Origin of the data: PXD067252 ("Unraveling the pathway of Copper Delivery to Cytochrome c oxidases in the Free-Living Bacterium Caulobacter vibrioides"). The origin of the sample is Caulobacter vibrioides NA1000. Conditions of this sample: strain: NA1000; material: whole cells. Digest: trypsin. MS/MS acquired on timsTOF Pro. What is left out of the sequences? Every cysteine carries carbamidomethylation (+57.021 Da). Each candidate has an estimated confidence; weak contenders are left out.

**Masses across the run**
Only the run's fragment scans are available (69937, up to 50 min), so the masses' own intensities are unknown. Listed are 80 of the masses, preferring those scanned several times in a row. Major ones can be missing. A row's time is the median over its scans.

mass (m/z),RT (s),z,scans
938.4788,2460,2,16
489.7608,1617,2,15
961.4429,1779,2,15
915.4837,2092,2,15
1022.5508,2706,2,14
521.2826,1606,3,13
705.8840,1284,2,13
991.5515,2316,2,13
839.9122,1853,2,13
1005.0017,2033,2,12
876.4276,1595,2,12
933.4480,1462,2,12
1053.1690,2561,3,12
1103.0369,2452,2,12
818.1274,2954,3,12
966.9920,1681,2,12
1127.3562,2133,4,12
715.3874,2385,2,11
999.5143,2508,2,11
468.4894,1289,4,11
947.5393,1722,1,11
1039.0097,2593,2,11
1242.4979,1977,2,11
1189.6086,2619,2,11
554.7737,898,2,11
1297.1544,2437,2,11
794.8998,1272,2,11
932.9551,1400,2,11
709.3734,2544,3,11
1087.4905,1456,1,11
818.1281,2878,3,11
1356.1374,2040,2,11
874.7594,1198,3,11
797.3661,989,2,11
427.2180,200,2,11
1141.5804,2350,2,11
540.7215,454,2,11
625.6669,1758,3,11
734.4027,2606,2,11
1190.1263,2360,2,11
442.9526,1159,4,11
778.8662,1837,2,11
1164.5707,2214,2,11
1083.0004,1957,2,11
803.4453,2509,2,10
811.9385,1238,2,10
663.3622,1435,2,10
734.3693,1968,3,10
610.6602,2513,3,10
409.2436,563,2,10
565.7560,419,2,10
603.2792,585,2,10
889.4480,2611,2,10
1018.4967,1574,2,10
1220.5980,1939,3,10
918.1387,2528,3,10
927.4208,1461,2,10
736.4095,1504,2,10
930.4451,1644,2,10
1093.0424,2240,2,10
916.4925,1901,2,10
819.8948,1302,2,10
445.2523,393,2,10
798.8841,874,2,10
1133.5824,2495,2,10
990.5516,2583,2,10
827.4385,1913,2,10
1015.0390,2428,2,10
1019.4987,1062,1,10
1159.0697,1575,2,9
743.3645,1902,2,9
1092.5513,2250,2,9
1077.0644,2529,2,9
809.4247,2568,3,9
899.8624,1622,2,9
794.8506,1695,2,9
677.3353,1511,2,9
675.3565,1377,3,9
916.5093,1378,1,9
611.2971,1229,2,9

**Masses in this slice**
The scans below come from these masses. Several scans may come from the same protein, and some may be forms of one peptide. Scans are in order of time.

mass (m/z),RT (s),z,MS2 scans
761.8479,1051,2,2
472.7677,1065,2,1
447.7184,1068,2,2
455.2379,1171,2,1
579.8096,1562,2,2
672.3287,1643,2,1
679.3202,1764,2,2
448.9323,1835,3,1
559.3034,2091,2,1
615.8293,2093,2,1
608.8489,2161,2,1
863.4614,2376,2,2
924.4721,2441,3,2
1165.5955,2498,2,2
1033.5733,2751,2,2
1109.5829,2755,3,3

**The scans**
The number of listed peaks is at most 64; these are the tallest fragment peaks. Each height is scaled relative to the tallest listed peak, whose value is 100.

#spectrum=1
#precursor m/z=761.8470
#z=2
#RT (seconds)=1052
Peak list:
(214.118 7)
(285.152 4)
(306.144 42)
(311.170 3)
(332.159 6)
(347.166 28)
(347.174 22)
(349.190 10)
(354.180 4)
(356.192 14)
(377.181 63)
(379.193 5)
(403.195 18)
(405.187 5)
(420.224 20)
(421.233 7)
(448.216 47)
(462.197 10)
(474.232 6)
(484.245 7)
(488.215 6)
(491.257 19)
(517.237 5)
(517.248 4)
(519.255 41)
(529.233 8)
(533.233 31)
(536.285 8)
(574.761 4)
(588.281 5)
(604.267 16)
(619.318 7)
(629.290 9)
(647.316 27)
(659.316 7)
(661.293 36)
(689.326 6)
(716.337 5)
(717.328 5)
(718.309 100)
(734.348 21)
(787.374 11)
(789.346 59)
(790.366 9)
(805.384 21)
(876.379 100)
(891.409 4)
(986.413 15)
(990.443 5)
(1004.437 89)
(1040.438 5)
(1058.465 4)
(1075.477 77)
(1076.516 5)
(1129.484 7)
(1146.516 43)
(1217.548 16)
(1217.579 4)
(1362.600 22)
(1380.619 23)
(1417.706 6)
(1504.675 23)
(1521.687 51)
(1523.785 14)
Peak assignments:
214.118 → int AAA
306.144 → b3
347.166 → y3
377.181 → b4
420.224 → a5
448.216 → b5
462.197 → y4
491.257 → a6
519.255 → b6
529.233 → y12-H2O 2+
533.233 → y5
604.267 → y6
619.318 → a7
647.316 → b7
661.293 → y7
716.337 → b8-H2O
717.328 → b8-NH3
718.309 → y8
734.348 → b8
787.374 → b9-H2O
789.346 → y9
805.384 → b9
876.379 → y10
1004.437 → y11
1075.477 → y12
1129.484 → y13-NH3
1146.516 → y13
1217.548 → y14
1362.600 → y15-H2O
1380.619 → y15
Candidate: AAYAAAQSAGGAADGDR
P(correct): 99%
Protein: Transcription elongation factor GreB (greB, A0A0H3C8P2)

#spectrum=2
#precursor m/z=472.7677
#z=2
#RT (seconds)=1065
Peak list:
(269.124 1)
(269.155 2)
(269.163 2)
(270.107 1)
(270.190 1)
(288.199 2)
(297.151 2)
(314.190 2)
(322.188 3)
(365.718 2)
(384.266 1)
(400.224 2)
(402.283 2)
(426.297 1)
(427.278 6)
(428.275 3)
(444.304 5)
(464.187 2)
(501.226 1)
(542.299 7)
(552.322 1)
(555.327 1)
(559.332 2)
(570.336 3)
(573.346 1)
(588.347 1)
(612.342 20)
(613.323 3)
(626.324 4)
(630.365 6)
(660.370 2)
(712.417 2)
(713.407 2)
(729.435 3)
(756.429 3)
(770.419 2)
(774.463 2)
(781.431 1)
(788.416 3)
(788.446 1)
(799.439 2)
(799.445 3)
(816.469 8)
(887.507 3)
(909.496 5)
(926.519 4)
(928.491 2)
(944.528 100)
Peak assignments:
314.190 → y2-NH3
400.224 → y7-NH3 2+
427.278 → y3-NH3
444.304 → y3
501.226 → b6
542.299 → y4-NH3
559.332 → y4
630.365 → y5
712.417 → y6-NH3
729.435 → y6
770.419 → b8
799.439 → y7-NH3
816.469 → y7
887.507 → y8
944.528 → parent
Candidate: GASVADLRR
P(correct): 99%
Protein: Zinc-dependent metalloprotease, MMP subfamily 2 (CCNA_03467, A0A0H3CF07)

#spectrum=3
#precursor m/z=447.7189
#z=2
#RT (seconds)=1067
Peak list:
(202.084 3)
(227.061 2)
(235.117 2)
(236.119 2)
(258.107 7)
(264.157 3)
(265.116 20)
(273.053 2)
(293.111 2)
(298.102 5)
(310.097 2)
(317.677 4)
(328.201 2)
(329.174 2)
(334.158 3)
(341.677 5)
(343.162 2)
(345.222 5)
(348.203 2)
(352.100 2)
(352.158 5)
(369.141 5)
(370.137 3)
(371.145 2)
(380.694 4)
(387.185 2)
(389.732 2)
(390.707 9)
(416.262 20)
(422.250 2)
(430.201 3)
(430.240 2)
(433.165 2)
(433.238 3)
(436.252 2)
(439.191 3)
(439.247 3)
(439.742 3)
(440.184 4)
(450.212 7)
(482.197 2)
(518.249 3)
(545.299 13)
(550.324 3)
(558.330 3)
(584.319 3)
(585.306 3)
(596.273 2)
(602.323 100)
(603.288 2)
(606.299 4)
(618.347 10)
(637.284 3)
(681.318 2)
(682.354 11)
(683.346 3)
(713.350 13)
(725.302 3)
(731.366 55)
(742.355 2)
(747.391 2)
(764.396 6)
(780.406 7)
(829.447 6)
Peak assignments:
258.107 → int GEA
265.116 → a2
293.111 → b2
328.201 → y3-NH3
345.222 → y3
416.262 → y4
545.299 → y5
584.319 → y6-H2O
585.306 → y6-NH3
602.323 → y6
713.350 → y7-H2O
731.366 → y7
Candidate: YEGEALGR
P(correct): 99%
Protein: Adenosine 5'-monophosphoramidase (CCNA_02555, A0A0H3CAT7)

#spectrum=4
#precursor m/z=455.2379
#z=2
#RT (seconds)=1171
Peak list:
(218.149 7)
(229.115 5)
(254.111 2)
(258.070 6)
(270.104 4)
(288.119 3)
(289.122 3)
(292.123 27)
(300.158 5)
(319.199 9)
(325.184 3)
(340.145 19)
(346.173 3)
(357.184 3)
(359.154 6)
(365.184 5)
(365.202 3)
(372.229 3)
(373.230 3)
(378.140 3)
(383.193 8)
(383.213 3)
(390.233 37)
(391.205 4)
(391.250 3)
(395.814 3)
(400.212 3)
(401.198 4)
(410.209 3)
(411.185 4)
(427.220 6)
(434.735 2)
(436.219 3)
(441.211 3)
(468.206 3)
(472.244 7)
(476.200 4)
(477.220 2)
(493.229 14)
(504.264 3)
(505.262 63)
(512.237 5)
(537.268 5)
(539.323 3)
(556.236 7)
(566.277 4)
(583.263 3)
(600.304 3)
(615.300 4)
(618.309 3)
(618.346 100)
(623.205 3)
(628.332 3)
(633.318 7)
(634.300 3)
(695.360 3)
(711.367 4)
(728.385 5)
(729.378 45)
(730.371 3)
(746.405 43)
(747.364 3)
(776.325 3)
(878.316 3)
Peak assignments:
218.149 → y2
288.119 → int DAT
300.158 → int IDA
319.199 → y3
359.154 → int DATA
372.229 → y4-H2O
390.233 → y4
505.262 → y5
618.346 → y6
728.385 → y7-H2O
729.378 → y7-NH3
746.405 → y7
Candidate: YQIDATAK
P(correct): 99%
Protein: Zinc-dependent metalloprotease, MMP subfamily 2 (CCNA_03467, A0A0H3CF07)

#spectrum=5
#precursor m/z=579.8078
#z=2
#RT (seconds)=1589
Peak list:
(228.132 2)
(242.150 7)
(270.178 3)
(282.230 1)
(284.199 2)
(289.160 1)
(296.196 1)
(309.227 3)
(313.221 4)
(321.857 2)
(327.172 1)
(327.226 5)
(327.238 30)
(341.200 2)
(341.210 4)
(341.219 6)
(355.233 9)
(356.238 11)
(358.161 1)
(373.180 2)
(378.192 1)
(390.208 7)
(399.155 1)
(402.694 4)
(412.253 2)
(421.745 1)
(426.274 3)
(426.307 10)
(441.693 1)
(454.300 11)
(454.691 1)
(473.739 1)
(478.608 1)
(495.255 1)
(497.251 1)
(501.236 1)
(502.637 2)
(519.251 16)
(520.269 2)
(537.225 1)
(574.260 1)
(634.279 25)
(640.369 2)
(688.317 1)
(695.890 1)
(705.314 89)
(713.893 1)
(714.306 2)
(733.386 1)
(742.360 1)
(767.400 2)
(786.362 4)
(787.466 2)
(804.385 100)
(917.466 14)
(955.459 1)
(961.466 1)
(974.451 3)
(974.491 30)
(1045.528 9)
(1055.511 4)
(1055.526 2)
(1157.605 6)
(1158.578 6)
Peak assignments:
242.150 → b3
289.160 → y3
327.238 → a4
341.219 → int AGIV
355.233 → b4
373.180 → y4-NH3
390.208 → y4
402.694 → y8 2+
426.307 → a5
454.300 → b5
501.236 → y5-H2O
519.251 → y5
634.279 → y6
640.369 → b7
705.314 → y7
804.385 → y8
917.466 → y9
974.491 → y10
1045.528 → y11
Candidate: LAGIVADETGGR
P(correct): 99%
Protein: Zinc-dependent metalloprotease, MMP subfamily 2 (CCNA_03467, A0A0H3CF07)

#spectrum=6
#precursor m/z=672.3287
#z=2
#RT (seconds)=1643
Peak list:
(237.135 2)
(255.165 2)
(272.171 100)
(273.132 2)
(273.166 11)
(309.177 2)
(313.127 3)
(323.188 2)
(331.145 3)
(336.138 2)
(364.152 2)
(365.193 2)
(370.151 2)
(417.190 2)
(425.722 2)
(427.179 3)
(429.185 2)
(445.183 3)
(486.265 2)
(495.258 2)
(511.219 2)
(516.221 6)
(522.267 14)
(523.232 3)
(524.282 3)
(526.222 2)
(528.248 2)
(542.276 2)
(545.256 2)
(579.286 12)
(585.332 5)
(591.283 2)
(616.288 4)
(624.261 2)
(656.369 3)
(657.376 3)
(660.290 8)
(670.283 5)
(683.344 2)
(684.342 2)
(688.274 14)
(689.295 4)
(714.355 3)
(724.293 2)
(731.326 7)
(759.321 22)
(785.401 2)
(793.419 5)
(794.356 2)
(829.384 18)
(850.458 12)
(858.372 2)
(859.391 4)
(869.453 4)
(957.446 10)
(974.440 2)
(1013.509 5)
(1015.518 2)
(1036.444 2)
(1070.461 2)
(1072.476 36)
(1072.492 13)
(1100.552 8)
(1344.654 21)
Peak assignments:
272.171 → y2
313.127 → b3-H2O
331.145 → b3
365.193 → int GHAV
425.722 → y8 2+
429.185 → int YGHA
445.183 → int SYGH
486.265 → y4
585.332 → y5
656.369 → y6
660.290 → a6
670.283 → b6-H2O
688.274 → b6
731.326 → a7
759.321 → b7
793.419 → y7
850.458 → y8
957.446 → b9
1013.509 → y9
1072.492 → b10
1100.552 → y10
Candidate: GWSYGHAVVDPR
P(correct): 99%
Protein: Zinc-dependent metalloprotease, MMP subfamily 2 (CCNA_03467, A0A0H3CF07)

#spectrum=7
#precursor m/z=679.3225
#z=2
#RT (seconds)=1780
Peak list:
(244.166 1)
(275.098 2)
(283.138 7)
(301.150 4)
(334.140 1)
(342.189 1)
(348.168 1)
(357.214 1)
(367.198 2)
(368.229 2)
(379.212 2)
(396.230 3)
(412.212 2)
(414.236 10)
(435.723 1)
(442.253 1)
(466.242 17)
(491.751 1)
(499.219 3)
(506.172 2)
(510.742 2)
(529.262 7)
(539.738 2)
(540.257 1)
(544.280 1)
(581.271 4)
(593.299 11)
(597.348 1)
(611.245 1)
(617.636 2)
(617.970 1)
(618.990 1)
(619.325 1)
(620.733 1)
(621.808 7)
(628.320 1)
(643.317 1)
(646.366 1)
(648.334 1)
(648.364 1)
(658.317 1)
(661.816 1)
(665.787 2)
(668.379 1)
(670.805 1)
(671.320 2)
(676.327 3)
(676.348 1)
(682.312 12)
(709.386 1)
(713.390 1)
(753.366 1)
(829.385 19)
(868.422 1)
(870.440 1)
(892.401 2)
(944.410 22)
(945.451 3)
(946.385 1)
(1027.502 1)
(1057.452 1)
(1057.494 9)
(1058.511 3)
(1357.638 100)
Peak assignments:
283.138 → b3-H2O
301.150 → b3
357.214 → int KLD
414.236 → b4
466.242 → y4
529.262 → b5
581.271 → y5
593.299 → y10 2+
621.808 → y11 2+
648.334 → a6
658.317 → b6-H2O
670.805 → parent-NH3 2+
676.327 → b6
682.312 → y6
829.385 → y7
892.401 → b8
944.410 → y8
1057.494 → y9
1357.638 → parent
Candidate: DGKLDFTDAYGR
P(correct): 99%
Protein: Zinc-dependent metalloprotease, MMP subfamily 2 (CCNA_03467, A0A0H3CF07)

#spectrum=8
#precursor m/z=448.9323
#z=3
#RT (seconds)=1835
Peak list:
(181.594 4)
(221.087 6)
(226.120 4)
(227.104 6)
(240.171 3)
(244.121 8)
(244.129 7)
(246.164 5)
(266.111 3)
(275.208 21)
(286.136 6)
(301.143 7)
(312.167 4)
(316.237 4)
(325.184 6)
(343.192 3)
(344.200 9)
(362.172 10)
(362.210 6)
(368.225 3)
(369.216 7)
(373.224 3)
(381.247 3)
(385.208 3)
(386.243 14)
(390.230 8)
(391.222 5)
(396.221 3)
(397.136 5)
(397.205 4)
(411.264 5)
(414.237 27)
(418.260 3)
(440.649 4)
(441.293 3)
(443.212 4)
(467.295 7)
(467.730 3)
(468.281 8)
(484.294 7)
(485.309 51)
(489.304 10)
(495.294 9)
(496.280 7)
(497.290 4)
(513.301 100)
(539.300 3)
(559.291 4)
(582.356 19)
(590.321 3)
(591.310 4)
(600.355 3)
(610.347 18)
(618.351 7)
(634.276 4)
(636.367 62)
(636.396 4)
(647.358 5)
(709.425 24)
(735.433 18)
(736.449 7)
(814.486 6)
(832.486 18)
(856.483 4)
Peak assignments:
226.120 → b2-H2O
227.104 → b2-NH3
244.129 → b2
275.208 → y2
286.136 → int DGL
362.172 → int FVD
368.225 → y6 2+
385.208 → int DGLV
390.230 → y3
396.221 → b4-H2O
397.205 → b4-NH3
414.237 → b4
485.309 → a5
489.304 → y4
495.294 → b5-H2O
496.280 → b5-NH3
513.301 → b5
582.356 → a6
610.347 → b6
618.351 → y5-H2O
636.367 → y5
709.425 → b7
735.433 → y6
814.486 → y7-H2O
832.486 → y7
856.483 → b8
Candidate: KDGLVPVFVDKK
P(correct): 99%
Protein: Zinc-dependent metalloprotease, MMP subfamily 2 (CCNA_03467, A0A0H3CF07)

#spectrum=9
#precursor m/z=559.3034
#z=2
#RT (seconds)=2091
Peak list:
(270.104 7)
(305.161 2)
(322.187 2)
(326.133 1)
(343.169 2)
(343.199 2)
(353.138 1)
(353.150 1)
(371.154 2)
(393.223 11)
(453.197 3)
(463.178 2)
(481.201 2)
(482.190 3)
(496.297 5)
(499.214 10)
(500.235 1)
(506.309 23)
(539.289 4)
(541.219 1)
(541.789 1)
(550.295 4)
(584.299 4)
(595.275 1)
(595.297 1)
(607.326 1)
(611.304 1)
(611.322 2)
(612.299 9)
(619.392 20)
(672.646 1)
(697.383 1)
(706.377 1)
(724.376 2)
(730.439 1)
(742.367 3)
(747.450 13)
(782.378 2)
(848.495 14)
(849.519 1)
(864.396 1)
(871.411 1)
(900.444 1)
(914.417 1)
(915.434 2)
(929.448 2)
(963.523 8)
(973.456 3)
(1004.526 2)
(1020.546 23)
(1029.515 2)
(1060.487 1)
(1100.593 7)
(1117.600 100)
Peak assignments:
270.104 → b3
305.161 → y2-NH3
322.187 → y2
343.199 → int TQI
371.154 → b4
393.223 → y3
481.201 → b5-H2O
482.190 → b5-NH3
499.214 → b5
506.309 → y4
550.295 → parent-H2O 2+
584.299 → a6
595.275 → b6-NH3
612.299 → b6
619.392 → y5
747.450 → y6
848.495 → y7
963.523 → y8
1020.546 → y9
1117.600 → parent
Candidate: PGDTQIIAFR
P(correct): 99%
Protein: Zinc-dependent metalloprotease, MMP subfamily 2 (CCNA_03467, A0A0H3CF07)

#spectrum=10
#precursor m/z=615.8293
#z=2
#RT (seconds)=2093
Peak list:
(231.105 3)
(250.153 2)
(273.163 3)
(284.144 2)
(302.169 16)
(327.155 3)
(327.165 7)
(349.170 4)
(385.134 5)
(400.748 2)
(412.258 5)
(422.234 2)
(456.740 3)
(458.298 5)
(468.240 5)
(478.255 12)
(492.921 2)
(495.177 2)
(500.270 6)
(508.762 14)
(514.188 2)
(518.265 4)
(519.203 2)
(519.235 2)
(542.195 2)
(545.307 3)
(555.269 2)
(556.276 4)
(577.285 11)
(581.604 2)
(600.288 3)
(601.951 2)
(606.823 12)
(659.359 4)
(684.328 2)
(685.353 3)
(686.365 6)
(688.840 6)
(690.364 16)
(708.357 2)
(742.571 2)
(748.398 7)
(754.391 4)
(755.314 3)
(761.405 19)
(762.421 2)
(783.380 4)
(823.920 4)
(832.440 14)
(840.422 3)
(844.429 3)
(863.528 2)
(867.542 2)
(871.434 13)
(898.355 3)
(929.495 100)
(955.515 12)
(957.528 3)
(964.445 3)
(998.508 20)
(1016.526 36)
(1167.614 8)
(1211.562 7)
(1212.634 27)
Peak assignments:
302.169 → b3
327.165 → int SPAA
349.170 → y3
456.740 → y9-NH3 2+
508.762 → y10 2+
577.285 → y5
606.823 → parent-H2O 2+
690.364 → y6
761.405 → y7
832.440 → y8
929.495 → y9
998.508 → y10-H2O
1016.526 → y10
Candidate: TLSPAALDLSDK
P(correct): 99%
Protein: Zinc-dependent metalloprotease, MMP subfamily 2 (CCNA_03467, A0A0H3CF07)

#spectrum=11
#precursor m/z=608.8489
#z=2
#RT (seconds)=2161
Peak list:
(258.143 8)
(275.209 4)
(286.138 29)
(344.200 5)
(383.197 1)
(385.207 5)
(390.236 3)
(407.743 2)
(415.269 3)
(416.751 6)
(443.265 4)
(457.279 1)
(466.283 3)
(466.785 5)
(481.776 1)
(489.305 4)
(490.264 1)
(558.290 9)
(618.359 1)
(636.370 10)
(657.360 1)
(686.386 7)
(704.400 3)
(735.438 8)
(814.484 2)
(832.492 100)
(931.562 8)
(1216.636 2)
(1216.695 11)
Compared with scan 8, this peptide measures about 128.09 Da lighter. Recurring here: scan 8's y2, y3, y4, y5, y6 and y7. Shifted by that mass: scan 8's b4 to 286.138 (b3 here), b5 to 385.207 (b4 here).
Peak assignments:
258.143 → a3
275.209 → y2
286.138 → b3
385.207 → b4
390.236 → y3
407.743 → y7-H2O 2+
416.751 → y7 2+
443.265 → int VPVF
457.279 → y8-H2O 2+
466.283 → y8 2+
489.305 → y4
490.264 → int FVDK
558.290 → int PVFVD
618.359 → y5-H2O
636.370 → y5
686.386 → int PVFVDK
735.438 → y6
814.484 → y7-H2O
832.492 → y7
931.562 → y8
1216.695 → parent
Candidate: DGLVPVFVDKK
P(correct): 99%
Protein: Zinc-dependent metalloprotease, MMP subfamily 2 (CCNA_03467, A0A0H3CF07)

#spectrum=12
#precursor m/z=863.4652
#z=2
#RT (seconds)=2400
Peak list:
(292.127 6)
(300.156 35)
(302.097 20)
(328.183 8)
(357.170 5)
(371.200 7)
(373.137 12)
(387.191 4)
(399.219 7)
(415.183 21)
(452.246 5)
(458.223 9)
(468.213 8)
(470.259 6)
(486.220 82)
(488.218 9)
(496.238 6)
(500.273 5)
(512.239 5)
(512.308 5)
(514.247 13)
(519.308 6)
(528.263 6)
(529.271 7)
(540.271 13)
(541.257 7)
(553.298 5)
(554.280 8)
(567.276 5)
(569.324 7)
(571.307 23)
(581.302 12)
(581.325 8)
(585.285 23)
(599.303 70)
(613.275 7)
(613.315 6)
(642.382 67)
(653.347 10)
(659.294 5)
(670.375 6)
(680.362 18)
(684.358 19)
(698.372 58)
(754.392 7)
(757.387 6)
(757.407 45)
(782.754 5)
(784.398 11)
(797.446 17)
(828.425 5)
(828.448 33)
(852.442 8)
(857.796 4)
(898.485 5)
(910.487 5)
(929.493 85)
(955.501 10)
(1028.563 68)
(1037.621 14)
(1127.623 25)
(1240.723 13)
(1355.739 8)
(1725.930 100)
Peak assignments:
300.156 → b3
302.097 → int DAD
415.183 → int LDAD
458.223 → a5
468.213 → b5-H2O
486.220 → b5
571.307 → a6
599.303 → b6
642.382 → y6
670.375 → a7
680.362 → b7-H2O
698.372 → b7
757.407 → y7
797.446 → b8
828.448 → y8
898.485 → b9
929.493 → y9
1028.563 → y10
1127.623 → y11
1240.723 → y12
1355.739 → y13
1725.930 → parent
Candidate: ALDADIVVTADPDLVAK
P(correct): 99%
Protein: Imidazole glycerol phosphate synthase subunit HisH (hisH, Q9A231)

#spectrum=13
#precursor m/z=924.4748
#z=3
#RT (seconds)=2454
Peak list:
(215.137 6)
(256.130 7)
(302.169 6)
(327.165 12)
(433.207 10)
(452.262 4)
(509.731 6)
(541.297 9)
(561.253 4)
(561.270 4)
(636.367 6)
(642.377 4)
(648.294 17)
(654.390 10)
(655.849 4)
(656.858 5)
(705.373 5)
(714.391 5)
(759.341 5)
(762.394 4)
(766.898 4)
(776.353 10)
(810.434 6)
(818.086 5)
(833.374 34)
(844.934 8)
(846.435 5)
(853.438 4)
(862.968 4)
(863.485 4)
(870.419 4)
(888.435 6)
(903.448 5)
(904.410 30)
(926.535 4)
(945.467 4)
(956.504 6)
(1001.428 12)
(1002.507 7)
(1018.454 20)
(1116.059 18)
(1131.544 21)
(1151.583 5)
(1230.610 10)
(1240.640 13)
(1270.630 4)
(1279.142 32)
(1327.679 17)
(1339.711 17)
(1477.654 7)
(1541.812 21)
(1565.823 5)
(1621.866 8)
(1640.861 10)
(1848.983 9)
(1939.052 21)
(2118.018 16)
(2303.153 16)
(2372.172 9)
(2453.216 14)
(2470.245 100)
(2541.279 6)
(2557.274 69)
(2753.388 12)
Relative to scan 10, the neutral mass is about 1540.76 Da heavier. Recurring here: that scan's b3. Shifted by that mass, divided by the ion's charge: scan 10's y5 to 2118.018 (y20 here), y9 to 2470.245 (y24 here), y10 to 2557.274 (y25 here), y10 2+ to 1279.142 (y25 2+ here).
Peak assignments:
215.137 → b2
256.130 → int SPA
302.169 → b3
327.165 → int SPAA
433.207 → y4
509.731 → y10 2+
541.297 → b6
561.270 → y5
636.367 → b7-H2O
648.294 → y6
654.390 → b7
705.373 → b14-NH3 2+
759.341 → y7-NH3
762.394 → b15-H2O 2+
776.353 → y7
833.374 → y8
904.410 → y9
945.467 → y18 2+
1001.428 → y10-NH3
1018.454 → y10
1116.059 → y21 2+
1131.544 → y11
1151.583 → y22 2+
1230.610 → y12
1270.630 → y25-NH3 2+
1279.142 → y25 2+
1541.812 → b15
1640.861 → b16
1939.052 → b19
2118.018 → y20
2453.216 → y24-NH3
2470.245 → y24
2557.274 → y25
Candidate: TLSPAALDLSDKTLDVLNAGQSQGNDK
P(correct): 99%
Protein: Zinc-dependent metalloprotease, MMP subfamily 2 (CCNA_03467, A0A0H3CF07)

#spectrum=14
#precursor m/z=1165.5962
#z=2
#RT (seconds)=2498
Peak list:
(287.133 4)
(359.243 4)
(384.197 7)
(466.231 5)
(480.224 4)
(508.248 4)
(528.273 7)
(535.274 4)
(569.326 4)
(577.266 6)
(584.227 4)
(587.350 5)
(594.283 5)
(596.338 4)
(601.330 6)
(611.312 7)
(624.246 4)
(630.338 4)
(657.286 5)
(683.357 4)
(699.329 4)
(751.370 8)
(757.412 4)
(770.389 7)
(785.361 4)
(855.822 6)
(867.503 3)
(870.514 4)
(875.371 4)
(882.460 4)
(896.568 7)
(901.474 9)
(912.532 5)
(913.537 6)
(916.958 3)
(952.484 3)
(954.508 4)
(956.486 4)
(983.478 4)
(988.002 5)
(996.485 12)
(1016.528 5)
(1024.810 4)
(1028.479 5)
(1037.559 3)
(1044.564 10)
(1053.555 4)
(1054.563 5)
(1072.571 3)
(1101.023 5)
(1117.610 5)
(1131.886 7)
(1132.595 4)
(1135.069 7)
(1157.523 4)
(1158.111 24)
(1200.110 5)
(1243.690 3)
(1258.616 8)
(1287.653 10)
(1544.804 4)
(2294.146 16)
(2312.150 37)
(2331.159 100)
Peak assignments:
287.133 → b3
359.243 → y3
528.273 → b5
587.350 → y5
611.312 → b6-H2O
882.460 → b9-H2O
901.474 → y8
1044.564 → a11
1054.563 → b11-H2O
1072.571 → b11
1258.616 → y11
Candidate: SQAQLTASLTAGWNGEQLDALR
P(correct): 90%
Protein: ATP phosphoribosyltransferase (hisG, B8H5P6)

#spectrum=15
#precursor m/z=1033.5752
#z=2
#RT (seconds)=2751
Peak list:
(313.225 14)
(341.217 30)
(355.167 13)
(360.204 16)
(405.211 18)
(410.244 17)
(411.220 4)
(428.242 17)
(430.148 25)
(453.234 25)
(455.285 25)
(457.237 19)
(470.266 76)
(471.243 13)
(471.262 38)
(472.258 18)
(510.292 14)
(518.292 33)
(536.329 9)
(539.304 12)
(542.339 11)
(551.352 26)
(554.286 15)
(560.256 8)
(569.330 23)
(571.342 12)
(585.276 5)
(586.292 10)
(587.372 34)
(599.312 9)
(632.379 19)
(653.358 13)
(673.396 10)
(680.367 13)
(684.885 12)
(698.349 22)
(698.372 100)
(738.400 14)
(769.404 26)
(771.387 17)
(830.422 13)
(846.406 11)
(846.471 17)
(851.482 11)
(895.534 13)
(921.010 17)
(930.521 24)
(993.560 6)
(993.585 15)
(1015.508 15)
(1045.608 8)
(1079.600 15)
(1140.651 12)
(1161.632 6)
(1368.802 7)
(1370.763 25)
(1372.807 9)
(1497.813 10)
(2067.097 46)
Peak assignments:
313.225 → a3
341.217 → b3
453.234 → b4-NH3
455.285 → int LLEV
470.266 → b4
471.243 → int LEVE
510.292 → int PEVLA
518.292 → y5
569.330 → b5
680.367 → b6-H2O
684.885 → y13 2+
698.372 → b6
930.521 → y9
1497.813 → y14
Candidate: NLLEVEPEVLADLIAATQK
P(correct): 90%
Protein: Adenosine 5'-monophosphoramidase (CCNA_02555, A0A0H3CAT7)

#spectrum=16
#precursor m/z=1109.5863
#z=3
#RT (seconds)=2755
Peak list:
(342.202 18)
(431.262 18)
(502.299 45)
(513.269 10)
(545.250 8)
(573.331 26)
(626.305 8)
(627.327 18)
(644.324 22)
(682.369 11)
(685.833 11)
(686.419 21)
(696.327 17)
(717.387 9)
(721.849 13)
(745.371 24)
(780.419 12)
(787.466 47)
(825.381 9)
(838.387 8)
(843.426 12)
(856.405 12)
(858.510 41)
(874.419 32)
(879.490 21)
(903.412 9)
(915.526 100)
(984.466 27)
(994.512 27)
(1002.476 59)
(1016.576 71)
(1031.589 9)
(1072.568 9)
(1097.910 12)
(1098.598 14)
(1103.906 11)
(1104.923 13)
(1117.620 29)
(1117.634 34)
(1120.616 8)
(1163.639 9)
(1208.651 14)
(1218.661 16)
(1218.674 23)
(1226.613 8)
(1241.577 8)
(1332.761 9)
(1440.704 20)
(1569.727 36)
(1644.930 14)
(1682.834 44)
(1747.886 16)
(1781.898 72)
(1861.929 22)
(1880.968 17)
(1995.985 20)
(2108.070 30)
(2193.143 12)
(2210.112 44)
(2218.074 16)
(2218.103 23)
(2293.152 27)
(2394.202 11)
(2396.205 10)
Peak assignments:
342.202 → b3
431.262 → y4
502.299 → y5
573.331 → y6
626.305 → b7-H2O
644.324 → b7
686.419 → y7
745.371 → b8
787.466 → y8
856.405 → b9-H2O
858.510 → y9
874.419 → b9
879.490 → y18 2+
915.526 → y10
984.466 → b11-H2O
1002.476 → b11
1016.576 → y11
1103.906 → parent-NH3 3+
1117.620 → y12
1218.661 → y27-NH3 2+
1218.674 → y13
1241.577 → b14
1440.704 → b17
1569.727 → b18
1644.930 → y17
1682.834 → b19
1781.898 → b20
1880.968 → b21
1995.985 → b22
2210.112 → b24
2293.152 → b25-H2O
2394.202 → b26-H2O
Candidate: IVESSGATEGAPAAGAAELVVDITTTGATLAANGLK
P(correct): 99%
Protein: ATP phosphoribosyltransferase (hisG, B8H5P6)

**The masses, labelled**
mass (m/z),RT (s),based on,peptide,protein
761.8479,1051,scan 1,AAYAAAQSAGGAADGDR,greB
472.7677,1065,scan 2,GASVADLRR,"Zinc-dependent metalloprotease, MMP subfamily 2 (A0A0H3CF07)"
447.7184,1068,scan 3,YEGEALGR,Adenosine 5'-monophosphoramidase (A0A0H3CAT7)
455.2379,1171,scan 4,YQIDATAK,"Zinc-dependent metalloprotease, MMP subfamily 2 (A0A0H3CF07)"
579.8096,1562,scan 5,LAGIVADETGGR,"Zinc-dependent metalloprotease, MMP subfamily 2 (A0A0H3CF07)"
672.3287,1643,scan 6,GWSYGHAVVDPR,"Zinc-dependent metalloprotease, MMP subfamily 2 (A0A0H3CF07)"
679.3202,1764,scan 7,DGKLDFTDAYGR,"Zinc-dependent metalloprotease, MMP subfamily 2 (A0A0H3CF07)"
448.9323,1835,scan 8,KDGLVPVFVDKK,"Zinc-dependent metalloprotease, MMP subfamily 2 (A0A0H3CF07)"
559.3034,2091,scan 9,PGDTQIIAFR,"Zinc-dependent metalloprotease, MMP subfamily 2 (A0A0H3CF07)"
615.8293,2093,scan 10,TLSPAALDLSDK,"Zinc-dependent metalloprotease, MMP subfamily 2 (A0A0H3CF07)"
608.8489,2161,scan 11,DGLVPVFVDKK,"Zinc-dependent metalloprotease, MMP subfamily 2 (A0A0H3CF07)"
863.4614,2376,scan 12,ALDADIVVTADPDLVAK,hisH
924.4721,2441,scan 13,TLSPAALDLSDKTLDVLNAGQSQGNDK,"Zinc-dependent metalloprotease, MMP subfamily 2 (A0A0H3CF07)"
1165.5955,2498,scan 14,SQAQLTASLTAGWNGEQLDALR,hisG
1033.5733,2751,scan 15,NLLEVEPEVLADLIAATQK,Adenosine 5'-monophosphoramidase (A0A0H3CAT7)
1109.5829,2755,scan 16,IVESSGATEGAPAAGAAELVVDITTTGATLAANGLK,hisG

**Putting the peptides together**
- Scans 2, 4, 5, 6, 7, 8, 9, 10, 11 and 13: 10 peptides of Zinc-dependent metalloprotease, MMP subfamily 2 (CCNA_03467, A0A0H3CF07). These scans cover residues 46-57, 99-108, 367-378, 467-478, 570-578, 589-596, 633-659 and 791-802 of its 834 residues.
- Scans 3 and 15: 2 peptides of Adenosine 5'-monophosphoramidase (CCNA_02555, A0A0H3CAT7). These scans cover residues 57-75 and 114-121 of its 144 residues.
- Scans 14 and 16: 2 peptides of ATP phosphoribosyltransferase (hisG, B8H5P6). These scans cover residues 158-193 and 203-224 of its 320 residues.